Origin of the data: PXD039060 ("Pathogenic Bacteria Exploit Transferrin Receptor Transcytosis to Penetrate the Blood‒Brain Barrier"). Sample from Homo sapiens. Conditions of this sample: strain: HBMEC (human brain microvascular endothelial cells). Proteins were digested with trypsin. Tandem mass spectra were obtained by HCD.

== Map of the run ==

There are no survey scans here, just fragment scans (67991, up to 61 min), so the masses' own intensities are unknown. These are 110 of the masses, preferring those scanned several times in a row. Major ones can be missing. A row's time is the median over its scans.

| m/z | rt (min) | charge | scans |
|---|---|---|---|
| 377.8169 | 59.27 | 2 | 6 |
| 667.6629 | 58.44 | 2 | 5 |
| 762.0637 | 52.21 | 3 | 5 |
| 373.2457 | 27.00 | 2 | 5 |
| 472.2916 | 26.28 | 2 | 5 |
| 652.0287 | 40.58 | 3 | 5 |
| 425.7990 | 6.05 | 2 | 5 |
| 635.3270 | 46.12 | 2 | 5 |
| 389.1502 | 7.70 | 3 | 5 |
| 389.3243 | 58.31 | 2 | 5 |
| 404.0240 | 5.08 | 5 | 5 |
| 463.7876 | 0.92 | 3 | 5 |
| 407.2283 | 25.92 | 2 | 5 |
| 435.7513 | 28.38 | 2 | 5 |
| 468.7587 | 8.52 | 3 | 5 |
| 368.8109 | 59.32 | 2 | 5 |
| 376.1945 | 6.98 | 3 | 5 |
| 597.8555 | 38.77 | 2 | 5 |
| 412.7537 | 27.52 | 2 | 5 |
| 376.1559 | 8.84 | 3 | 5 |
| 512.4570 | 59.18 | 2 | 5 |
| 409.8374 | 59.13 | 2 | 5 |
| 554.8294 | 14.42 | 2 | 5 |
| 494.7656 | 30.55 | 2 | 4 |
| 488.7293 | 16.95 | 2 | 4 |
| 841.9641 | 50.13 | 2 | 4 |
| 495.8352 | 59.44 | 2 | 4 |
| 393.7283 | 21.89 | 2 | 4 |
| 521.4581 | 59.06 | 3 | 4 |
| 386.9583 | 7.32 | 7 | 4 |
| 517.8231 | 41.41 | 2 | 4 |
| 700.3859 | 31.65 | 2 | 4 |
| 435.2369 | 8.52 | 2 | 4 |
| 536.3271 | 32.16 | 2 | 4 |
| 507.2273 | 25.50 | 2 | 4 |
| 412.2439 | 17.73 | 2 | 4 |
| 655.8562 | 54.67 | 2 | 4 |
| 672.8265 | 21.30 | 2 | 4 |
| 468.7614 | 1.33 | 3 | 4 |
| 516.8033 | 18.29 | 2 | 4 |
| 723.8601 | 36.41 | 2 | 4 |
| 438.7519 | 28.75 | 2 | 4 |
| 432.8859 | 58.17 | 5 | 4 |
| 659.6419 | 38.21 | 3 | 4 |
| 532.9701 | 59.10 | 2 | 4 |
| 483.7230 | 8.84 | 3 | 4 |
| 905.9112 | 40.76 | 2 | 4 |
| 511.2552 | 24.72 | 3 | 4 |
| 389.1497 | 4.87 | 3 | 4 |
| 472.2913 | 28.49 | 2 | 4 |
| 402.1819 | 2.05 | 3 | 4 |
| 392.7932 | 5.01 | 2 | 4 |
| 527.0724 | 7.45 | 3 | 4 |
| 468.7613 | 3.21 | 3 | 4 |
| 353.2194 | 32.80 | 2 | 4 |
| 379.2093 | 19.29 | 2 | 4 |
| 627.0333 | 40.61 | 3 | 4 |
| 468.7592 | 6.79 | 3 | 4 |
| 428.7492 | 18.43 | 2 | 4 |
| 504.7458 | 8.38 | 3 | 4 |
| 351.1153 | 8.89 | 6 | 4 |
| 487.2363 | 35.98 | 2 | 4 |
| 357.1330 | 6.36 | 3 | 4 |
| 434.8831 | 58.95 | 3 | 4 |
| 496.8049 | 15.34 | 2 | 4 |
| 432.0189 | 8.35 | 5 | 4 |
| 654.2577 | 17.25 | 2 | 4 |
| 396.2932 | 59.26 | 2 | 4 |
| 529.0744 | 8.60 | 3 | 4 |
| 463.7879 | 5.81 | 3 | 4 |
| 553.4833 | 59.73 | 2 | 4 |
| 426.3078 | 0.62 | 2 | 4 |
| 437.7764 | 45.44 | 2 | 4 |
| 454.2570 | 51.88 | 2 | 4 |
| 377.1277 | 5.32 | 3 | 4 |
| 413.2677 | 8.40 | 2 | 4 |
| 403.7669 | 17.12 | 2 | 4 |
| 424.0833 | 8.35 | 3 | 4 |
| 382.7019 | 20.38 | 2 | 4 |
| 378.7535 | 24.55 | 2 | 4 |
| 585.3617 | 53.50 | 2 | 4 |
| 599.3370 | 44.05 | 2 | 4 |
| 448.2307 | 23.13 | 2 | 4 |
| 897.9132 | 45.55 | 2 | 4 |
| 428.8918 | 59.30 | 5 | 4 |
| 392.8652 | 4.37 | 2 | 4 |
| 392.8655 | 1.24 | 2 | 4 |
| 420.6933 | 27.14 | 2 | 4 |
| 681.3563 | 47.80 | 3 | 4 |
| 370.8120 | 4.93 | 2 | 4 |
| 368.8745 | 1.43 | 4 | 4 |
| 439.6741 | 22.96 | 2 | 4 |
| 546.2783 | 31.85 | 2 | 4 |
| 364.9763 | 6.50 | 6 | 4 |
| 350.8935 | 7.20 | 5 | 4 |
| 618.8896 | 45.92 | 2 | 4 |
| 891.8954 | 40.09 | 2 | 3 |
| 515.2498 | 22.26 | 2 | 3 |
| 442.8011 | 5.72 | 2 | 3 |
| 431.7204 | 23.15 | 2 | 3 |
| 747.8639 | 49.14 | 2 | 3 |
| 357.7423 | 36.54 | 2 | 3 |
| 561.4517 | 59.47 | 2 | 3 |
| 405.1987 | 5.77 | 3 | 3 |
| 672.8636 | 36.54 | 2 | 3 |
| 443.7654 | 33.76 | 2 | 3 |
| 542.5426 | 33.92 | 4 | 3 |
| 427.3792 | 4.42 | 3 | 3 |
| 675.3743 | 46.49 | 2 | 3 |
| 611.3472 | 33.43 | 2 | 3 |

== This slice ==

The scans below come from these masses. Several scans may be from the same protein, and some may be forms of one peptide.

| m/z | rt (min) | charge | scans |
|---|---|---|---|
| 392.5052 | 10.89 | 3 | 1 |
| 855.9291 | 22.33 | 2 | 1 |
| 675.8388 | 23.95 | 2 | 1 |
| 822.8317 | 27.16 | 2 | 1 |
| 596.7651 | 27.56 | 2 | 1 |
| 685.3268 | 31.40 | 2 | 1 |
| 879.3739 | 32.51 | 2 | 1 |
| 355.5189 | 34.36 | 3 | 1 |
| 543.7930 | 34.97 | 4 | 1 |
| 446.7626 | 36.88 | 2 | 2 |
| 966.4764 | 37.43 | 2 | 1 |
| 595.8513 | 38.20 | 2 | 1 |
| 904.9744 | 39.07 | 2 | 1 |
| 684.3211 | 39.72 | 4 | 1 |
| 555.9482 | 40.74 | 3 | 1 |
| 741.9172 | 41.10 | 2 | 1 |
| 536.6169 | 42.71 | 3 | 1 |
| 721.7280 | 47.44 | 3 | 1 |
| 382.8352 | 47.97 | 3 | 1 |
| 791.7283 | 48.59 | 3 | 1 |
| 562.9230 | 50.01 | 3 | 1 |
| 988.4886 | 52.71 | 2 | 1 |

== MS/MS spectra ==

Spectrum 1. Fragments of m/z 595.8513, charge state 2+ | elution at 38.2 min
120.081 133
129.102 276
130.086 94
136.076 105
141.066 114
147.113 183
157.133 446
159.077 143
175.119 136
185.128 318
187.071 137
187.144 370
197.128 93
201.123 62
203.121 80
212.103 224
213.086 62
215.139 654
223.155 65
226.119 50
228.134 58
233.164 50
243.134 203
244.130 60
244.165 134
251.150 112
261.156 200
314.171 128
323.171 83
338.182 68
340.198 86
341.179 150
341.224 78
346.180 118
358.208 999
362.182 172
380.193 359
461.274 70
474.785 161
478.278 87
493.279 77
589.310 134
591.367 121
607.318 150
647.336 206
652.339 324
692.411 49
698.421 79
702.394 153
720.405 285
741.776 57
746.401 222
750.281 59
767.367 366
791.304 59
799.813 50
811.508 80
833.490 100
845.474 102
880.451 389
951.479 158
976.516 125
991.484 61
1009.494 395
Shortlist:
  ELHINLIPNK, near certain
Fragment matches:
  129.102 y1-H2O+
  130.086 y1-NH3+
  147.113 y1+
  215.139 a2+
  243.134 b2+
  244.130 y2-NH3+
  261.156 y2+
  340.198 y3-H2O+
  341.179 y3-NH3+
  358.208 y3+
  362.182 b3-H2O+
  380.193 b3+
  474.785 y8++
  478.278 internal LHIN
  493.279 b4+
  589.310 b5-H2O+
  607.318 b5+
  692.411 a6+
  698.421 y6+
  702.394 b6-H2O+
  720.405 b6+
  811.508 y7+
  833.490 b7+

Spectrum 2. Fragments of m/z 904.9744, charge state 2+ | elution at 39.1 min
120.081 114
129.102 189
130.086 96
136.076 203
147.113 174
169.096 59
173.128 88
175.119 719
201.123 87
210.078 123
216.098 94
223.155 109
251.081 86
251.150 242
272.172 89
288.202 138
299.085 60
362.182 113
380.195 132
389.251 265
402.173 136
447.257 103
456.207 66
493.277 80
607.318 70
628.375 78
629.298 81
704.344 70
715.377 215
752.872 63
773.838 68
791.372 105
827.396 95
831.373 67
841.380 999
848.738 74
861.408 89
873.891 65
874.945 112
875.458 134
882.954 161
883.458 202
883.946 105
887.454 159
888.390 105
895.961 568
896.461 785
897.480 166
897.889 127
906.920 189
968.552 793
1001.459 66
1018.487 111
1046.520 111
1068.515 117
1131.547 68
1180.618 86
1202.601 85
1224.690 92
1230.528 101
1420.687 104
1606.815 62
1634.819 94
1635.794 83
Shortlist:
  HLEINPDHSIIETLR and a sodium ion in place of a proton (+21.982 Da), position not fixed by the fragments, very likely
Fragment matches:
  173.128 internal SI-CO
  175.119 y1+
  201.123 internal SI
  223.155 a2+
  251.150 b2+
  288.202 y2+
  362.182 b3-H2O+
  380.195 b3+
  389.251 y3+
  493.277 b4+
  607.318 b5+
  715.377 y12++
  841.380 b7+
  895.961 parent-H2O++
  896.461 parent-NH3++
  968.552 y8+
  1202.601 y10+
  1420.687 b12+
  1606.815 a14+
  1634.819 b14+

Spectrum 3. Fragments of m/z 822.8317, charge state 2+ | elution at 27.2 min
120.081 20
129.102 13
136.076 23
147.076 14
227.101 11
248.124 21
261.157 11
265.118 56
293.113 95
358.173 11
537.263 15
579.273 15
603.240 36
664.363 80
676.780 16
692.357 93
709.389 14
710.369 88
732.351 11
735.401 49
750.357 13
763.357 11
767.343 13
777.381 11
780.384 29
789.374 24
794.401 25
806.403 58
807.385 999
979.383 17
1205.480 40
Shortlist:
  YEFPETDDEEENK, very likely
Fragment matches:
  120.081 imm(F)
  129.102 y1-H2O+
  136.076 imm(Y)
  261.157 y2+
  265.118 a2+
  293.113 b2+
  603.240 y10++
  676.780 y11++
  979.383 y8+
  1205.480 y10+

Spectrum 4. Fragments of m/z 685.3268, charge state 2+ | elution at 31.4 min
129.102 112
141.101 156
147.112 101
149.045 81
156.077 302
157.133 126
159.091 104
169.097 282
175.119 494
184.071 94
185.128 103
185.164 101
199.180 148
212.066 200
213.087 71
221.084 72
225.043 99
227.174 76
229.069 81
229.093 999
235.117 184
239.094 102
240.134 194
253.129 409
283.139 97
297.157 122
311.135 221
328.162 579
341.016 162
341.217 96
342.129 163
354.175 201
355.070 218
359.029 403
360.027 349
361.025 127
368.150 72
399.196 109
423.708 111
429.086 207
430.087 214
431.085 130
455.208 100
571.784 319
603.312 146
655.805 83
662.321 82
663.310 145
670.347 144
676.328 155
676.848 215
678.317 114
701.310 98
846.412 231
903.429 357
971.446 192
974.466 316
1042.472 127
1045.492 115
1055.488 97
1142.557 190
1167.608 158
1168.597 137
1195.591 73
Shortlist:
  NNVAPDELYTPH, near certain
Fragment matches:
  156.077 y1+
  212.066 b2-NH3+
  229.093 b2+
  235.117 y2-H2O+
  253.129 y2+
  311.135 b3-NH3+
  328.162 b3+
  342.129 internal PDE
  354.175 y3+
  399.196 b4+
  676.328 parent-H2O++
  971.446 y8+
  1042.472 y9+

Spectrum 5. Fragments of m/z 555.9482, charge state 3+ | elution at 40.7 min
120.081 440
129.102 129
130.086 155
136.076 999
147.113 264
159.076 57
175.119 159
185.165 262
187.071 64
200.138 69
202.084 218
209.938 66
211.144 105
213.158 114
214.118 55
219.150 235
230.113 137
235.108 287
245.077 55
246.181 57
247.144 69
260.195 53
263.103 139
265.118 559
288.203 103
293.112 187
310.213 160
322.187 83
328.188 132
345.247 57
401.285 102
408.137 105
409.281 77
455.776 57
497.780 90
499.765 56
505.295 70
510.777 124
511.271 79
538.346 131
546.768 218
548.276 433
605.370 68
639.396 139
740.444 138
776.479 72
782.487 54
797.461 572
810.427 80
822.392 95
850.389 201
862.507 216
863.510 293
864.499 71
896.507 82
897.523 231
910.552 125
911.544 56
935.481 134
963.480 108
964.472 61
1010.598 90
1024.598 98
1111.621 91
Shortlist:
  YEDFSNLGTTHLLR, near certain
Fragment matches:
  120.081 imm(F)
  136.076 imm(Y)
  175.119 y1+
  265.118 a2+
  288.203 y2+
  293.112 b2+
  401.285 y3+
  408.137 b3+
  455.776 y8++
  538.346 y4+
  639.396 y5+
  740.444 y6+
  797.461 y7+
  910.552 y8+
  1024.598 y9+
  1111.621 y10+

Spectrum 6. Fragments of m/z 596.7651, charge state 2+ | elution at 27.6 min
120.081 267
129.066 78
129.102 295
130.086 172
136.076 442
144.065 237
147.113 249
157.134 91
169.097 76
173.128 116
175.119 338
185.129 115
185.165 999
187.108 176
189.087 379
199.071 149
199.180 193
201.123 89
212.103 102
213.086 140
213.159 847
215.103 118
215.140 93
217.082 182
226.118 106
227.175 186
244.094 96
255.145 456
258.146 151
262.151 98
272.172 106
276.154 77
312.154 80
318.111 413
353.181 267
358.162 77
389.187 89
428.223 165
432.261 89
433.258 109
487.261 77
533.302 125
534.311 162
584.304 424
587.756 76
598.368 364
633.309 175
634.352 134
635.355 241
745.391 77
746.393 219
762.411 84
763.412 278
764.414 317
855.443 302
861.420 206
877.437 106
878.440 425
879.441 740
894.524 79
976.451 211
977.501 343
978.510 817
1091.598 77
Shortlist:
  DTDDLDEIEK, near certain
Fragment matches:
  129.102 y1-H2O+
  130.086 y1-NH3+
  147.113 y1+
  189.087 a2+
  199.071 b2-H2O+
  217.082 b2+
  258.146 y2-H2O+
  276.154 y2+
  587.756 parent-H2O++
  633.309 y5+
  746.393 y6+
  861.420 y7+
  976.451 y8+

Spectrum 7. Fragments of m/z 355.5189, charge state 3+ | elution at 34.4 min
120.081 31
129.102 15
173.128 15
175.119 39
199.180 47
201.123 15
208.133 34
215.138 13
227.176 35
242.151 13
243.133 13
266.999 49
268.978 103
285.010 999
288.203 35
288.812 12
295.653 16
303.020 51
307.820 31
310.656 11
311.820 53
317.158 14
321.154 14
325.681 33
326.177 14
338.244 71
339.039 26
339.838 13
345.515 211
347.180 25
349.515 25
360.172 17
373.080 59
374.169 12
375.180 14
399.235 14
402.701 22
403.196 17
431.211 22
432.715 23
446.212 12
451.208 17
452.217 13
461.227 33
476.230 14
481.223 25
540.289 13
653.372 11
Shortlist: unassigned

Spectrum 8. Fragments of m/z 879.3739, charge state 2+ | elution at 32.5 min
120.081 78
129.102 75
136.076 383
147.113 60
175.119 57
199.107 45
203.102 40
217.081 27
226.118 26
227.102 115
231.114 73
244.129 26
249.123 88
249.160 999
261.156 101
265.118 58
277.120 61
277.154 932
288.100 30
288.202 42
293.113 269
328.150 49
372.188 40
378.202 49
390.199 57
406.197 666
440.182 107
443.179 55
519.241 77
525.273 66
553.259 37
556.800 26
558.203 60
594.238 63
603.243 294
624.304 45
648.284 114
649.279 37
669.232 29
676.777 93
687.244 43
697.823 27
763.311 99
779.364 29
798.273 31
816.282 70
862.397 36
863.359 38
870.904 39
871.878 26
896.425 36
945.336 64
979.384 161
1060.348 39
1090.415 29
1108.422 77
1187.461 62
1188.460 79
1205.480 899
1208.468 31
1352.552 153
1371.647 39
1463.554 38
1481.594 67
Against scan 3, this peptide measures about 113.08 Da heavier. The peaks in common include scan 3's y2+, y8+, y10+, y10++ and y11++. Shifted by that mass: scan 3's b2+ to 406.197 (b3+ here).
Shortlist:
  IYEFPETDDEEENK, near certain
Fragment matches:
  120.081 imm(F)
  129.102 y1-H2O+
  136.076 imm(Y)
  147.113 y1+
  199.107 internal PE-CO
  217.081 internal TD
  227.102 internal PE
  244.129 y2-NH3+
  249.123 internal EF-CO
  249.160 a2+
  261.156 y2+
  265.118 internal YE-CO
  277.120 internal EF
  277.154 b2+
  293.113 internal YE
  328.150 internal PET
  372.188 y3-H2O+
  378.202 a3+
  390.199 y3+
  406.197 b3+
  440.182 internal YEF
  443.179 internal PETD
  519.241 y4+
  558.203 internal PETDD
  594.238 y10-H2O++
  603.243 y10++
  648.284 y5+
  676.777 y11++
  687.244 internal PETDDE
  763.311 y6+
  779.364 b6+
  862.397 b7-H2O+
  979.384 y8+
  1090.415 y9-H2O+
  1108.422 y9+
  1187.461 y10-H2O+
  1188.460 y10-NH3+
  1205.480 y10+
  1352.552 y11+
  1481.594 y12+

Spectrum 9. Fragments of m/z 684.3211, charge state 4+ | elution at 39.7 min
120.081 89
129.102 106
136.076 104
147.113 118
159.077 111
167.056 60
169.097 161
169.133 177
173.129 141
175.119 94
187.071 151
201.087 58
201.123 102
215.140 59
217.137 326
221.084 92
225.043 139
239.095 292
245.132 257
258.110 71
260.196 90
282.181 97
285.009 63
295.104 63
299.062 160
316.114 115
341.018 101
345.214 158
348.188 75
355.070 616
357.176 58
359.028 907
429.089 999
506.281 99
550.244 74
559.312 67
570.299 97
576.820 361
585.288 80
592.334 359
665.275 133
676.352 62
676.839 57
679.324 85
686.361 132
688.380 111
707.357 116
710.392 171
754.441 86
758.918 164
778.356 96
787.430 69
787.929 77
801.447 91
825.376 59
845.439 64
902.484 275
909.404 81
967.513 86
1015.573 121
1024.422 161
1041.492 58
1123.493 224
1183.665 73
Shortlist:
  GEEQSAEDAEDGPPELLFIHGGHTAK, very likely
Fragment matches:
  120.081 imm(F)
  129.102 y1-H2O+
  147.113 y1+
  159.077 a2+
  187.071 b2+
  201.123 y2-NH3+
  316.114 b3+
  506.281 y14+++
  570.299 y6+
  707.357 y7+
  710.392 y13++
  758.918 y14++
  787.430 y15++
  787.929 y15++ iso1
  967.513 y9+

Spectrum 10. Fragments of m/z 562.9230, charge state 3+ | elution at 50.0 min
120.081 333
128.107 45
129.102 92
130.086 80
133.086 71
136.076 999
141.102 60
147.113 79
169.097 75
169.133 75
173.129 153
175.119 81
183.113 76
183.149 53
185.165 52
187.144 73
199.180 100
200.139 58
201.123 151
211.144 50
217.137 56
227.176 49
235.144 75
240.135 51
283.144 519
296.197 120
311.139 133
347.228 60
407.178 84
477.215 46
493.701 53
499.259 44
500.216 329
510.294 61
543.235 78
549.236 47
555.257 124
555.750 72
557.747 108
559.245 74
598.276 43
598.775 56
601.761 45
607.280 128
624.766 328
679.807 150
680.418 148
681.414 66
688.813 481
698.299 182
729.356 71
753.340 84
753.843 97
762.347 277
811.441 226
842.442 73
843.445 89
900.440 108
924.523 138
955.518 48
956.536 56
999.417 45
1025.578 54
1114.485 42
Shortlist:
  YFYVSAEQVVQGMK plus a calcium ion in place of two protons (+37.947 Da), site not determined, long shot
Fragment matches:
  120.081 imm(F)
  129.102 y1-H2O+
  130.086 y1-NH3+
  136.076 imm(Y)
  147.113 y1+
  283.144 a2+
  311.139 b2+
  549.236 y10-NH3++
  555.257 b4-H2O+
  557.747 y10++
  598.276 y11-H2O++
  598.775 y11-H2O++ iso1
  607.280 y11++
  679.807 y12-H2O++
  688.813 y12++
  753.340 y13-H2O++
  753.843 y13-H2O++ iso1
  762.347 y13++
  1114.485 y10+

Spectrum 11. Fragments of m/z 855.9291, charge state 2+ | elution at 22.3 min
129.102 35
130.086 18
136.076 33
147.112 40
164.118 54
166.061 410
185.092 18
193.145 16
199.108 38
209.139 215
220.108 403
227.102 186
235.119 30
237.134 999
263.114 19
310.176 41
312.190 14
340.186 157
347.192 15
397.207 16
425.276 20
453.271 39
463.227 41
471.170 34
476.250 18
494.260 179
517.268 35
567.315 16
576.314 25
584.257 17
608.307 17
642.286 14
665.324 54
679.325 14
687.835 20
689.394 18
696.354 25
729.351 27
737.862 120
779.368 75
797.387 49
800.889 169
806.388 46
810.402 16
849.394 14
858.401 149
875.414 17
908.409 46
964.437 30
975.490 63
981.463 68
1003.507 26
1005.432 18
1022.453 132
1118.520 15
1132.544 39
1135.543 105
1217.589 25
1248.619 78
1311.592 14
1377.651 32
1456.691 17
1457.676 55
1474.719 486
Shortlist:
  VHPEIINENGNPSYK, near certain
Fragment matches:
  129.102 y1-H2O+
  130.086 y1-NH3+
  136.076 imm(Y)
  147.112 y1+
  185.092 internal PS
  199.108 internal PE-CO
  209.139 a2+
  227.102 internal PE
  235.119 internal HP
  237.134 b2+
  310.176 y2+
  340.186 internal PEI
  397.207 y3+
  453.271 internal PEII
  463.227 b4+
  476.250 y4-H2O+
  494.260 y4+
  567.315 internal PEIIN
  576.314 b5+
  608.307 y5+
  665.324 y6+
  689.394 b6+
  696.354 internal PEIINE
  729.351 y13-NH3++
  737.862 y13++
  779.368 y7+
  797.387 y14-H2O++
  806.388 y14++
  908.409 y8+
  1005.432 y9-NH3+
  1022.453 y9+
  1135.543 y10+
  1217.589 b11+
  1248.619 y11+
  1377.651 y12+
  1456.691 y13-H2O+
  1457.676 y13-NH3+
  1474.719 y13+

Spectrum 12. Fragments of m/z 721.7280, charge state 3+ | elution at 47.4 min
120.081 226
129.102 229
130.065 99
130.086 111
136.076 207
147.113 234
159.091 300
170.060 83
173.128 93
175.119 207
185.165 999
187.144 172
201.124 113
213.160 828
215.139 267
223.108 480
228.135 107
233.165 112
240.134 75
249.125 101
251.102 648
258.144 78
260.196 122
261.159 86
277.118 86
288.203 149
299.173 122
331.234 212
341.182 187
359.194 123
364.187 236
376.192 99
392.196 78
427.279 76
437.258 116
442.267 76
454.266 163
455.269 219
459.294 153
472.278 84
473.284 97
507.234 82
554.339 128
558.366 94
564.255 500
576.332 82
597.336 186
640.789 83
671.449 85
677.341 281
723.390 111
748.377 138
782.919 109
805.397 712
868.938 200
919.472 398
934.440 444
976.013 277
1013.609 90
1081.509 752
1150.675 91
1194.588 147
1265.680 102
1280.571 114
Shortlist:
  IVITGDADIDHDQVLVQAIK, near certain
Fragment matches:
  129.102 y1-H2O+
  130.086 y1-NH3+
  147.113 y1+
  185.165 a2+
  213.160 b2+
  260.196 y2+
  299.173 internal VQA
  331.234 y3+
  442.267 y4-NH3+
  459.294 y4+
  558.366 y5+
  671.449 y6+
  782.919 y14++
  868.938 y16++
  919.472 y17++
  976.013 y18++
  1013.609 y9+
  1150.675 y10+
  1265.680 y11+

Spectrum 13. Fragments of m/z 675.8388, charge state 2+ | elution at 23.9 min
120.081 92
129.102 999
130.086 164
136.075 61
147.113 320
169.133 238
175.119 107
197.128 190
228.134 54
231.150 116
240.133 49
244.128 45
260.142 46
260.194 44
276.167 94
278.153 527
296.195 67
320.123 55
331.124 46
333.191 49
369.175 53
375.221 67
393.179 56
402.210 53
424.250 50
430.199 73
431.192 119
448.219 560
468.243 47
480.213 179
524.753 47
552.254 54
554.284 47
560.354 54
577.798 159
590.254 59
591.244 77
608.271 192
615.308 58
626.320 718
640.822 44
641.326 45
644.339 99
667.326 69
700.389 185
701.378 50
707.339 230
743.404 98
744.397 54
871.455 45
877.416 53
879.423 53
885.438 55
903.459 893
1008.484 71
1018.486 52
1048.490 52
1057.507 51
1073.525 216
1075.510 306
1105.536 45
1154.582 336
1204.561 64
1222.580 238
Shortlist:
  KFGDPVVQSDMK, near certain
Fragment matches:
  120.081 imm(F)
  129.102 y1-H2O+
  130.086 y1-NH3+
  147.113 y1+
  169.133 internal PV-CO
  197.128 internal PV
  228.134 internal VQ
  260.142 y2-H2O+
  276.167 b2+
  278.153 y2+
  296.195 internal PVV
  320.123 internal FGD
  331.124 internal QSD
  333.191 b3+
  369.175 internal GDPV
  393.179 y3+
  431.192 b4-NH3+
  448.219 b4+
  480.213 y4+
  590.254 y5-H2O+
  591.244 y5-NH3+
  608.271 y5+
  644.339 b6+
  667.326 parent-NH3++
  707.339 y6+
  743.404 b7+
  885.438 y8-H2O+
  903.459 y8+
  1018.486 y9+
  1057.507 y10-H2O+
  1073.525 b10+
  1075.510 y10+
  1204.561 b11+
  1222.580 y11+

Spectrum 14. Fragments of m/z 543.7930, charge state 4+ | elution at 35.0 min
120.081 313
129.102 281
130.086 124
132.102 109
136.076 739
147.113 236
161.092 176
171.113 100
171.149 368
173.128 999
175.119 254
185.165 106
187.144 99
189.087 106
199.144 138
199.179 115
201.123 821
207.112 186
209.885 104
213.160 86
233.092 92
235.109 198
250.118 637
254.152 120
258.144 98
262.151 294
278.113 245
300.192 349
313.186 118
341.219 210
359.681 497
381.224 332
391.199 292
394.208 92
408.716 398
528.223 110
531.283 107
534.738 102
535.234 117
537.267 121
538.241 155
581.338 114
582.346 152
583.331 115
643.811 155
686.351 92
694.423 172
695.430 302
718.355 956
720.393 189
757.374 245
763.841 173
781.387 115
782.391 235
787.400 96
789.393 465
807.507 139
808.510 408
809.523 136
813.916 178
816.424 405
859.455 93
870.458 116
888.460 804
Shortlist:
  VVYALLNLYEHHHSAHLR, very likely
Fragment matches:
  136.076 imm(Y)
  171.149 a2+
  175.119 y1+
  199.144 b2+
  583.331 y5+
  643.811 y10++
  720.393 y6+
  757.374 y12++
  813.916 y13++
  870.458 y14++

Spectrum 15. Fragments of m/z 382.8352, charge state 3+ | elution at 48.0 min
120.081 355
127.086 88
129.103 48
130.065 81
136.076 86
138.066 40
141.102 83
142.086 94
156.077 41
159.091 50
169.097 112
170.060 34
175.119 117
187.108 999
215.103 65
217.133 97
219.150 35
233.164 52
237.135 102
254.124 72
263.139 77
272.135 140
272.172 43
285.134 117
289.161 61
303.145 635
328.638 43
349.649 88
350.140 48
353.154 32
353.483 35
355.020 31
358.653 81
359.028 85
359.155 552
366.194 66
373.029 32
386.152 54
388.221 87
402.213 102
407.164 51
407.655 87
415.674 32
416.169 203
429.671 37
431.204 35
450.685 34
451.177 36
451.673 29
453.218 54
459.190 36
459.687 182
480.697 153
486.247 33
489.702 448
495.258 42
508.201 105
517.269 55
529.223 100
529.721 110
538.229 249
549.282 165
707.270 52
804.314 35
Shortlist:
  APFDLFENR, carrying a calcium ion in place of two protons (+37.947 Da) at an undetermined site, very likely
Fragment matches:
  120.081 imm(F)
  141.102 a2+
  169.097 b2+
  175.119 y1+
  272.135 y2-NH3+
  289.161 y2+
  349.649 y5-H2O++
  350.140 y5-NH3++
  358.653 y5++
  359.155 y8+++
  407.164 y6-H2O++
  407.655 y6-NH3++
  416.169 y6++
  480.697 y7-H2O++
  489.702 y7++
  529.223 y8-H2O++
  529.721 y8-NH3++
  538.229 y8++

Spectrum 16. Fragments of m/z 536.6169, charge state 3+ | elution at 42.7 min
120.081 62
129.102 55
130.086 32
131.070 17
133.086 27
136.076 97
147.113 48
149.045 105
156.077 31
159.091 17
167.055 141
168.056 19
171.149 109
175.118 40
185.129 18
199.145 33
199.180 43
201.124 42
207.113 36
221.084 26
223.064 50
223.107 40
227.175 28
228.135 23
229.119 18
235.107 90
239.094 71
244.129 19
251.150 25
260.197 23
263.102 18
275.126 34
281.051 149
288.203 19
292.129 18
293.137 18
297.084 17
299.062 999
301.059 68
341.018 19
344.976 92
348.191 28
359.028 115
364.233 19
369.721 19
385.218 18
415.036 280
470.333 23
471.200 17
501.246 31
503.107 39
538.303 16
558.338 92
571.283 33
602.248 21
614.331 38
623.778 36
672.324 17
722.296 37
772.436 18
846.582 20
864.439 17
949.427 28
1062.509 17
Shortlist:
  VVYALLNLYEHHH, likely
Fragment matches:
  136.076 imm(Y)
  156.077 y1+
  171.149 a2+
  199.145 b2+
  275.126 y2-H2O+
  293.137 y2+
  722.296 y5+
  949.427 y7+
  1062.509 y8+

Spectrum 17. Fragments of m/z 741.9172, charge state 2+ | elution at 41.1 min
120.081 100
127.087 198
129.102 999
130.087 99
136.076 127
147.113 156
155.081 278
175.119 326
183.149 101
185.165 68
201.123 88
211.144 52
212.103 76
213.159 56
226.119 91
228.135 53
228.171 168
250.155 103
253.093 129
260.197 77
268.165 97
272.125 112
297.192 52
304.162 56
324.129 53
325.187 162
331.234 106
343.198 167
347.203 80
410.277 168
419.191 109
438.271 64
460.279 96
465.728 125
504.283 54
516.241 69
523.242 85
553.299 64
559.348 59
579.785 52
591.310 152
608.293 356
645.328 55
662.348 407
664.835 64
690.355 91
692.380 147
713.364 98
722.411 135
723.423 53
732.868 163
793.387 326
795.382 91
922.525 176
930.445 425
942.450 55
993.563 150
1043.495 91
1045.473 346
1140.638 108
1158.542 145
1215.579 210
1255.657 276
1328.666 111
Shortlist:
  VKDFATVYVEAIK, near certain
Fragment matches:
  120.081 imm(F)
  129.102 y1-H2O+
  130.087 y1-NH3+
  136.076 imm(Y)
  147.113 y1+
  211.144 b2-NH3+
  228.171 b2+
  260.197 y2+
  325.187 b3-H2O+
  331.234 y3+
  343.198 b3+
  460.279 y4+
  559.348 y5+
  645.328 b6-NH3+
  662.348 b6+
  692.380 y12++
  722.411 y6+
  922.525 y8+
  993.563 y9+
  1140.638 y10+
  1255.657 y11+

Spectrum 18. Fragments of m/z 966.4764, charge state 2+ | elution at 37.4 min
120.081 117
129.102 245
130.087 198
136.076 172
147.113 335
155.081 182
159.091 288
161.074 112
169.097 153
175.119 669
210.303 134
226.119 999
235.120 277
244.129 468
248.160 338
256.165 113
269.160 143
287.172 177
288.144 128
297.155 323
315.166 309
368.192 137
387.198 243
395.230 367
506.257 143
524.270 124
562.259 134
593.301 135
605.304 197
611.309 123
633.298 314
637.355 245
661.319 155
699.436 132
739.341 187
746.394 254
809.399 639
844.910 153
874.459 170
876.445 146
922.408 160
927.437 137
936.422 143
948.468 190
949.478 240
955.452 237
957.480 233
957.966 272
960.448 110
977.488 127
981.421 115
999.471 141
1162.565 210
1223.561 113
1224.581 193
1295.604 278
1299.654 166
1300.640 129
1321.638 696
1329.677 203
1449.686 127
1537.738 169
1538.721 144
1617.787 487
Shortlist:
  ATAAPAGAPPQPQDLEFTK with a sodium ion in place of a proton (+21.982 Da); the site is not settled, very likely
Fragment matches:
  120.081 imm(F)
  129.102 y1-H2O+
  130.087 y1-NH3+
  147.113 y1+
  155.081 b2-H2O+
  169.097 internal AP
  226.119 b3-H2O+
  244.129 b3+
  248.160 y2+
  287.172 a4+
  297.155 b4-H2O+
  315.166 b4+
  395.230 y3+
  506.257 y4-H2O+
  524.270 y4+
  593.301 b8-H2O+
  611.309 b8+
  637.355 y5+
  661.319 y11++
  809.399 y15++
  844.910 y16++
  957.480 parent-H2O++
  957.966 parent-NH3++
  999.471 y8+
  1224.581 y10+
  1295.604 b14+
  1321.638 y11+
  1449.686 y13+
  1537.738 b16+
  1617.787 y15+

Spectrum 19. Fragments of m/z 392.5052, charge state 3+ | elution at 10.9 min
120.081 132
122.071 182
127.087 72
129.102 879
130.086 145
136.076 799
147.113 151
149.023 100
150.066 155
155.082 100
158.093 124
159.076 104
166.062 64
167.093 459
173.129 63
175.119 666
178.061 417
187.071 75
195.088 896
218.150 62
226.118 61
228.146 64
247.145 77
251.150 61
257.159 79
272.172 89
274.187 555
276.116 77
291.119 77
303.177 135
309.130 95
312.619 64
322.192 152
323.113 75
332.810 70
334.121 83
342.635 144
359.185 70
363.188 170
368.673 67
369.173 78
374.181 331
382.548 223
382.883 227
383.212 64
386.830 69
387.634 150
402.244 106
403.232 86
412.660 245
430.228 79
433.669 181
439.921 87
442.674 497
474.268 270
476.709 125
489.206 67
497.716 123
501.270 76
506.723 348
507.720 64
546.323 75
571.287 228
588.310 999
Shortlist:
  YKAEDEVQR and a calcium ion in place of two protons (+37.947 Da), position not fixed by the fragments, very likely
Fragment matches:
  136.076 imm(Y)
  158.093 y1-NH3+
  175.119 y1+
  276.116 y4-H2O++
  303.177 y2+
  334.121 y5-NH3++
  342.635 y5++
  386.830 parent-NH3+++
  387.634 b6++
  402.244 y3+
  433.669 y7-H2O++
  442.674 y7++
  497.716 y8-H2O++
  506.723 y8++

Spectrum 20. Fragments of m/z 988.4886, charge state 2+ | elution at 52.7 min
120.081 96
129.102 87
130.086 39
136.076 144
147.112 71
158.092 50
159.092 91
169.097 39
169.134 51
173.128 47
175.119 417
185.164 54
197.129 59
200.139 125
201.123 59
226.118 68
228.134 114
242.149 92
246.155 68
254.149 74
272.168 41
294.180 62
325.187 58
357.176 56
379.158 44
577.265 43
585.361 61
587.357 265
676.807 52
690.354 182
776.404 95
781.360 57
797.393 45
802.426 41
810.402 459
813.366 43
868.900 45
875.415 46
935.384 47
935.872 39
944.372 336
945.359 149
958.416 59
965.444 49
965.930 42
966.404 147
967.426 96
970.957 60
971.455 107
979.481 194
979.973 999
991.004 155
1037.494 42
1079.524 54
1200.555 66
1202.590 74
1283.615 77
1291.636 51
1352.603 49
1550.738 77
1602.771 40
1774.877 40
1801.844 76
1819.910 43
Shortlist: no confident match

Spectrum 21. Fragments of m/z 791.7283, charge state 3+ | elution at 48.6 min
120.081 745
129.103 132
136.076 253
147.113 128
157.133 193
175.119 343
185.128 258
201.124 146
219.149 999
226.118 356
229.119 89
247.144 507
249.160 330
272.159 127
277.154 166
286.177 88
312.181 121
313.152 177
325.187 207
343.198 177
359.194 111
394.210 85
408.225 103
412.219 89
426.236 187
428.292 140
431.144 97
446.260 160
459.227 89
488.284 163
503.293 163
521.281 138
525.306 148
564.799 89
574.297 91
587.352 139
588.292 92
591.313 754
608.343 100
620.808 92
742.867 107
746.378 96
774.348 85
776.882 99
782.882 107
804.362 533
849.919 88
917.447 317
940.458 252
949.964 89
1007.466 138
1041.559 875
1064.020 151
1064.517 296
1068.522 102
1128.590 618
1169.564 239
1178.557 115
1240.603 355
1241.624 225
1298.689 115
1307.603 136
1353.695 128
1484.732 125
Shortlist:
  FVLDEADVMIATQGHQDQSIR, near certain
Fragment matches:
  120.081 imm(F)
  175.119 y1+
  219.149 a2+
  247.144 b2+
  286.177 internal IAT
  431.144 internal DEAD
  459.227 internal DVMI
  503.293 y4+
  620.808 y11++
  742.867 y13++
  746.378 y6+
  849.919 y15++
  940.458 y8+
  949.964 y17++
  1007.466 y18++
  1064.020 y19++
  1064.517 y19++ iso1
  1068.522 y9+
  1169.564 y10+
  1240.603 y11+
  1353.695 y12+
  1484.732 y13+

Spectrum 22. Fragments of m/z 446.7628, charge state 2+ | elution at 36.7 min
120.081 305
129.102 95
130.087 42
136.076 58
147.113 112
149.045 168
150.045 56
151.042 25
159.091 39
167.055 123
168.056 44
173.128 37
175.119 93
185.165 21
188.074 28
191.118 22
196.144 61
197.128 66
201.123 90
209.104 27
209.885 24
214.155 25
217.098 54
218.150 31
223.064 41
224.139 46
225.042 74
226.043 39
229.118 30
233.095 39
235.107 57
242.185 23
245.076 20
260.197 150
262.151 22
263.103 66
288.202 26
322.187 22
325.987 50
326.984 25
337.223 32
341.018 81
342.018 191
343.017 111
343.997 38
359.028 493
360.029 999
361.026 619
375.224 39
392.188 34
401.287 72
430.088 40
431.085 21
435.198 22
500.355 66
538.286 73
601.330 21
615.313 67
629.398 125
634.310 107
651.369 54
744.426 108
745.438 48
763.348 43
Shortlist:
  QLLYDLK, very likely
Fragment matches:
  129.102 y1-H2O+
  130.087 y1-NH3+
  136.076 imm(Y)
  147.113 y1+
  214.155 a2+
  224.139 b2-H2O+
  242.185 y2-H2O+
  260.197 y2+
  337.223 b3-H2O+
  375.224 y3+
  538.286 y4+
  615.313 b5-H2O+
  651.369 y5+

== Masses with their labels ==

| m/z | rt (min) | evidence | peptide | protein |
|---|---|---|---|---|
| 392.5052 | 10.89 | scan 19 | YKAEDEVQR, carrying a calcium ion in place of two protons (+37.947 Da) at an undetermined site | HSPA1A (or a close relative) |
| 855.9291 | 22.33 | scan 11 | VHPEIINENGNPSYK | TXNDC12 |
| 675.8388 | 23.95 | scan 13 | KFGDPVVQSDMK | HSPA1A |
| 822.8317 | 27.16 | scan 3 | YEFPETDDEEENK | SEPTIN7 |
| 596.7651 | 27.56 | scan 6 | DTDDLDEIEK | DDX19A (or a close relative) |
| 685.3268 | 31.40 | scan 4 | NNVAPDELYTPH | LSS |
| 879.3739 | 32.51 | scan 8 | IYEFPETDDEEENK | SEPTIN7 |
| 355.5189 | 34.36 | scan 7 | no label | - |
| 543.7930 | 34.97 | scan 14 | VVYALLNLYEHHHSAHLR | LSS |
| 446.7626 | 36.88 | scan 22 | QLLYDLK | MTHFD1 |
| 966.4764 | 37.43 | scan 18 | ATAAPAGAPPQPQDLEFTK + a sodium ion in place of a proton (+21.982 Da) (site open) | UQCRC2 |
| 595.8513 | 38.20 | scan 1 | ELHINLIPNK | HSP90AA1 (or a close relative) |
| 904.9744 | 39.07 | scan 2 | HLEINPDHSIIETLR with a sodium ion in place of a proton (+21.982 Da); the site is not settled | HSP90AA1 |
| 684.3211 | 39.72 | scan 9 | GEEQSAEDAEDGPPELLFIHGGHTAK | RBBP7 |
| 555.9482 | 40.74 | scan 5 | YEDFSNLGTTHLLR | UQCRC2 |
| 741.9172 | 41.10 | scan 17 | VKDFATVYVEAIK | APOA1 of Bos taurus, a contaminant |
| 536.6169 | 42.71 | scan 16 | VVYALLNLYEHHH (uncertain) | LSS, if the peptide is right |
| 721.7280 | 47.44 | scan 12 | IVITGDADIDHDQVLVQAIK | EPB41 |
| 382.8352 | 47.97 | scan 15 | APFDLFENR, carrying a calcium ion in place of two protons (+37.947 Da) at an undetermined site | HSP90AA1 |
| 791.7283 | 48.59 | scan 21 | FVLDEADVMIATQGHQDQSIR | DDX19A (or a close relative) |
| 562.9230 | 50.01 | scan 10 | YFYVSAEQVVQGMK with a calcium ion in place of two protons (+37.947 Da); the site is not settled (only a guess) | TXNDC12, if the peptide is right |
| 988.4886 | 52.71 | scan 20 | no label | - |

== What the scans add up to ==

- Scans 1, 2 and 15: 3 peptides of Heat shock protein HSP 90-alpha (HSP90AA1, P07900). These scans cover residues 75-84, 347-355 and 633-647 of its 732 residues. 1 of the peptides could also come from a close relative.
- Scans 3 and 8: 2 peptides of Septin-7 (SEPTIN7, Q16181). These scans cover residues 222-235 of its 437 residues.
- Scans 4 and 14: 2 peptides of Lanosterol synthase (LSS, P48449). These scans cover residues 278-289 and 295-312 of its 732 residues. Scan 16 may belong here too.
- Scans 5 and 18: 2 peptides of Cytochrome b-c1 complex subunit 2, mitochondrial (UQCRC2, P22695). These scans cover residues 24-42 and 71-84 of its 453 residues.
- Scans 6 and 21: 2 peptides of ATP-dependent RNA helicase DDX19A (DDX19A, Q9NUU7). These scans cover residues 238-258 and 466-475 of its 478 residues. Each could also come from a close relative.
- Scans 13 and 19: 2 peptides of Heat shock 70 kDa protein 1A (HSPA1A, P0DMV8). These scans cover residues 77-88 and 525-533 of its 641 residues. 1 of the peptides could also come from a close relative.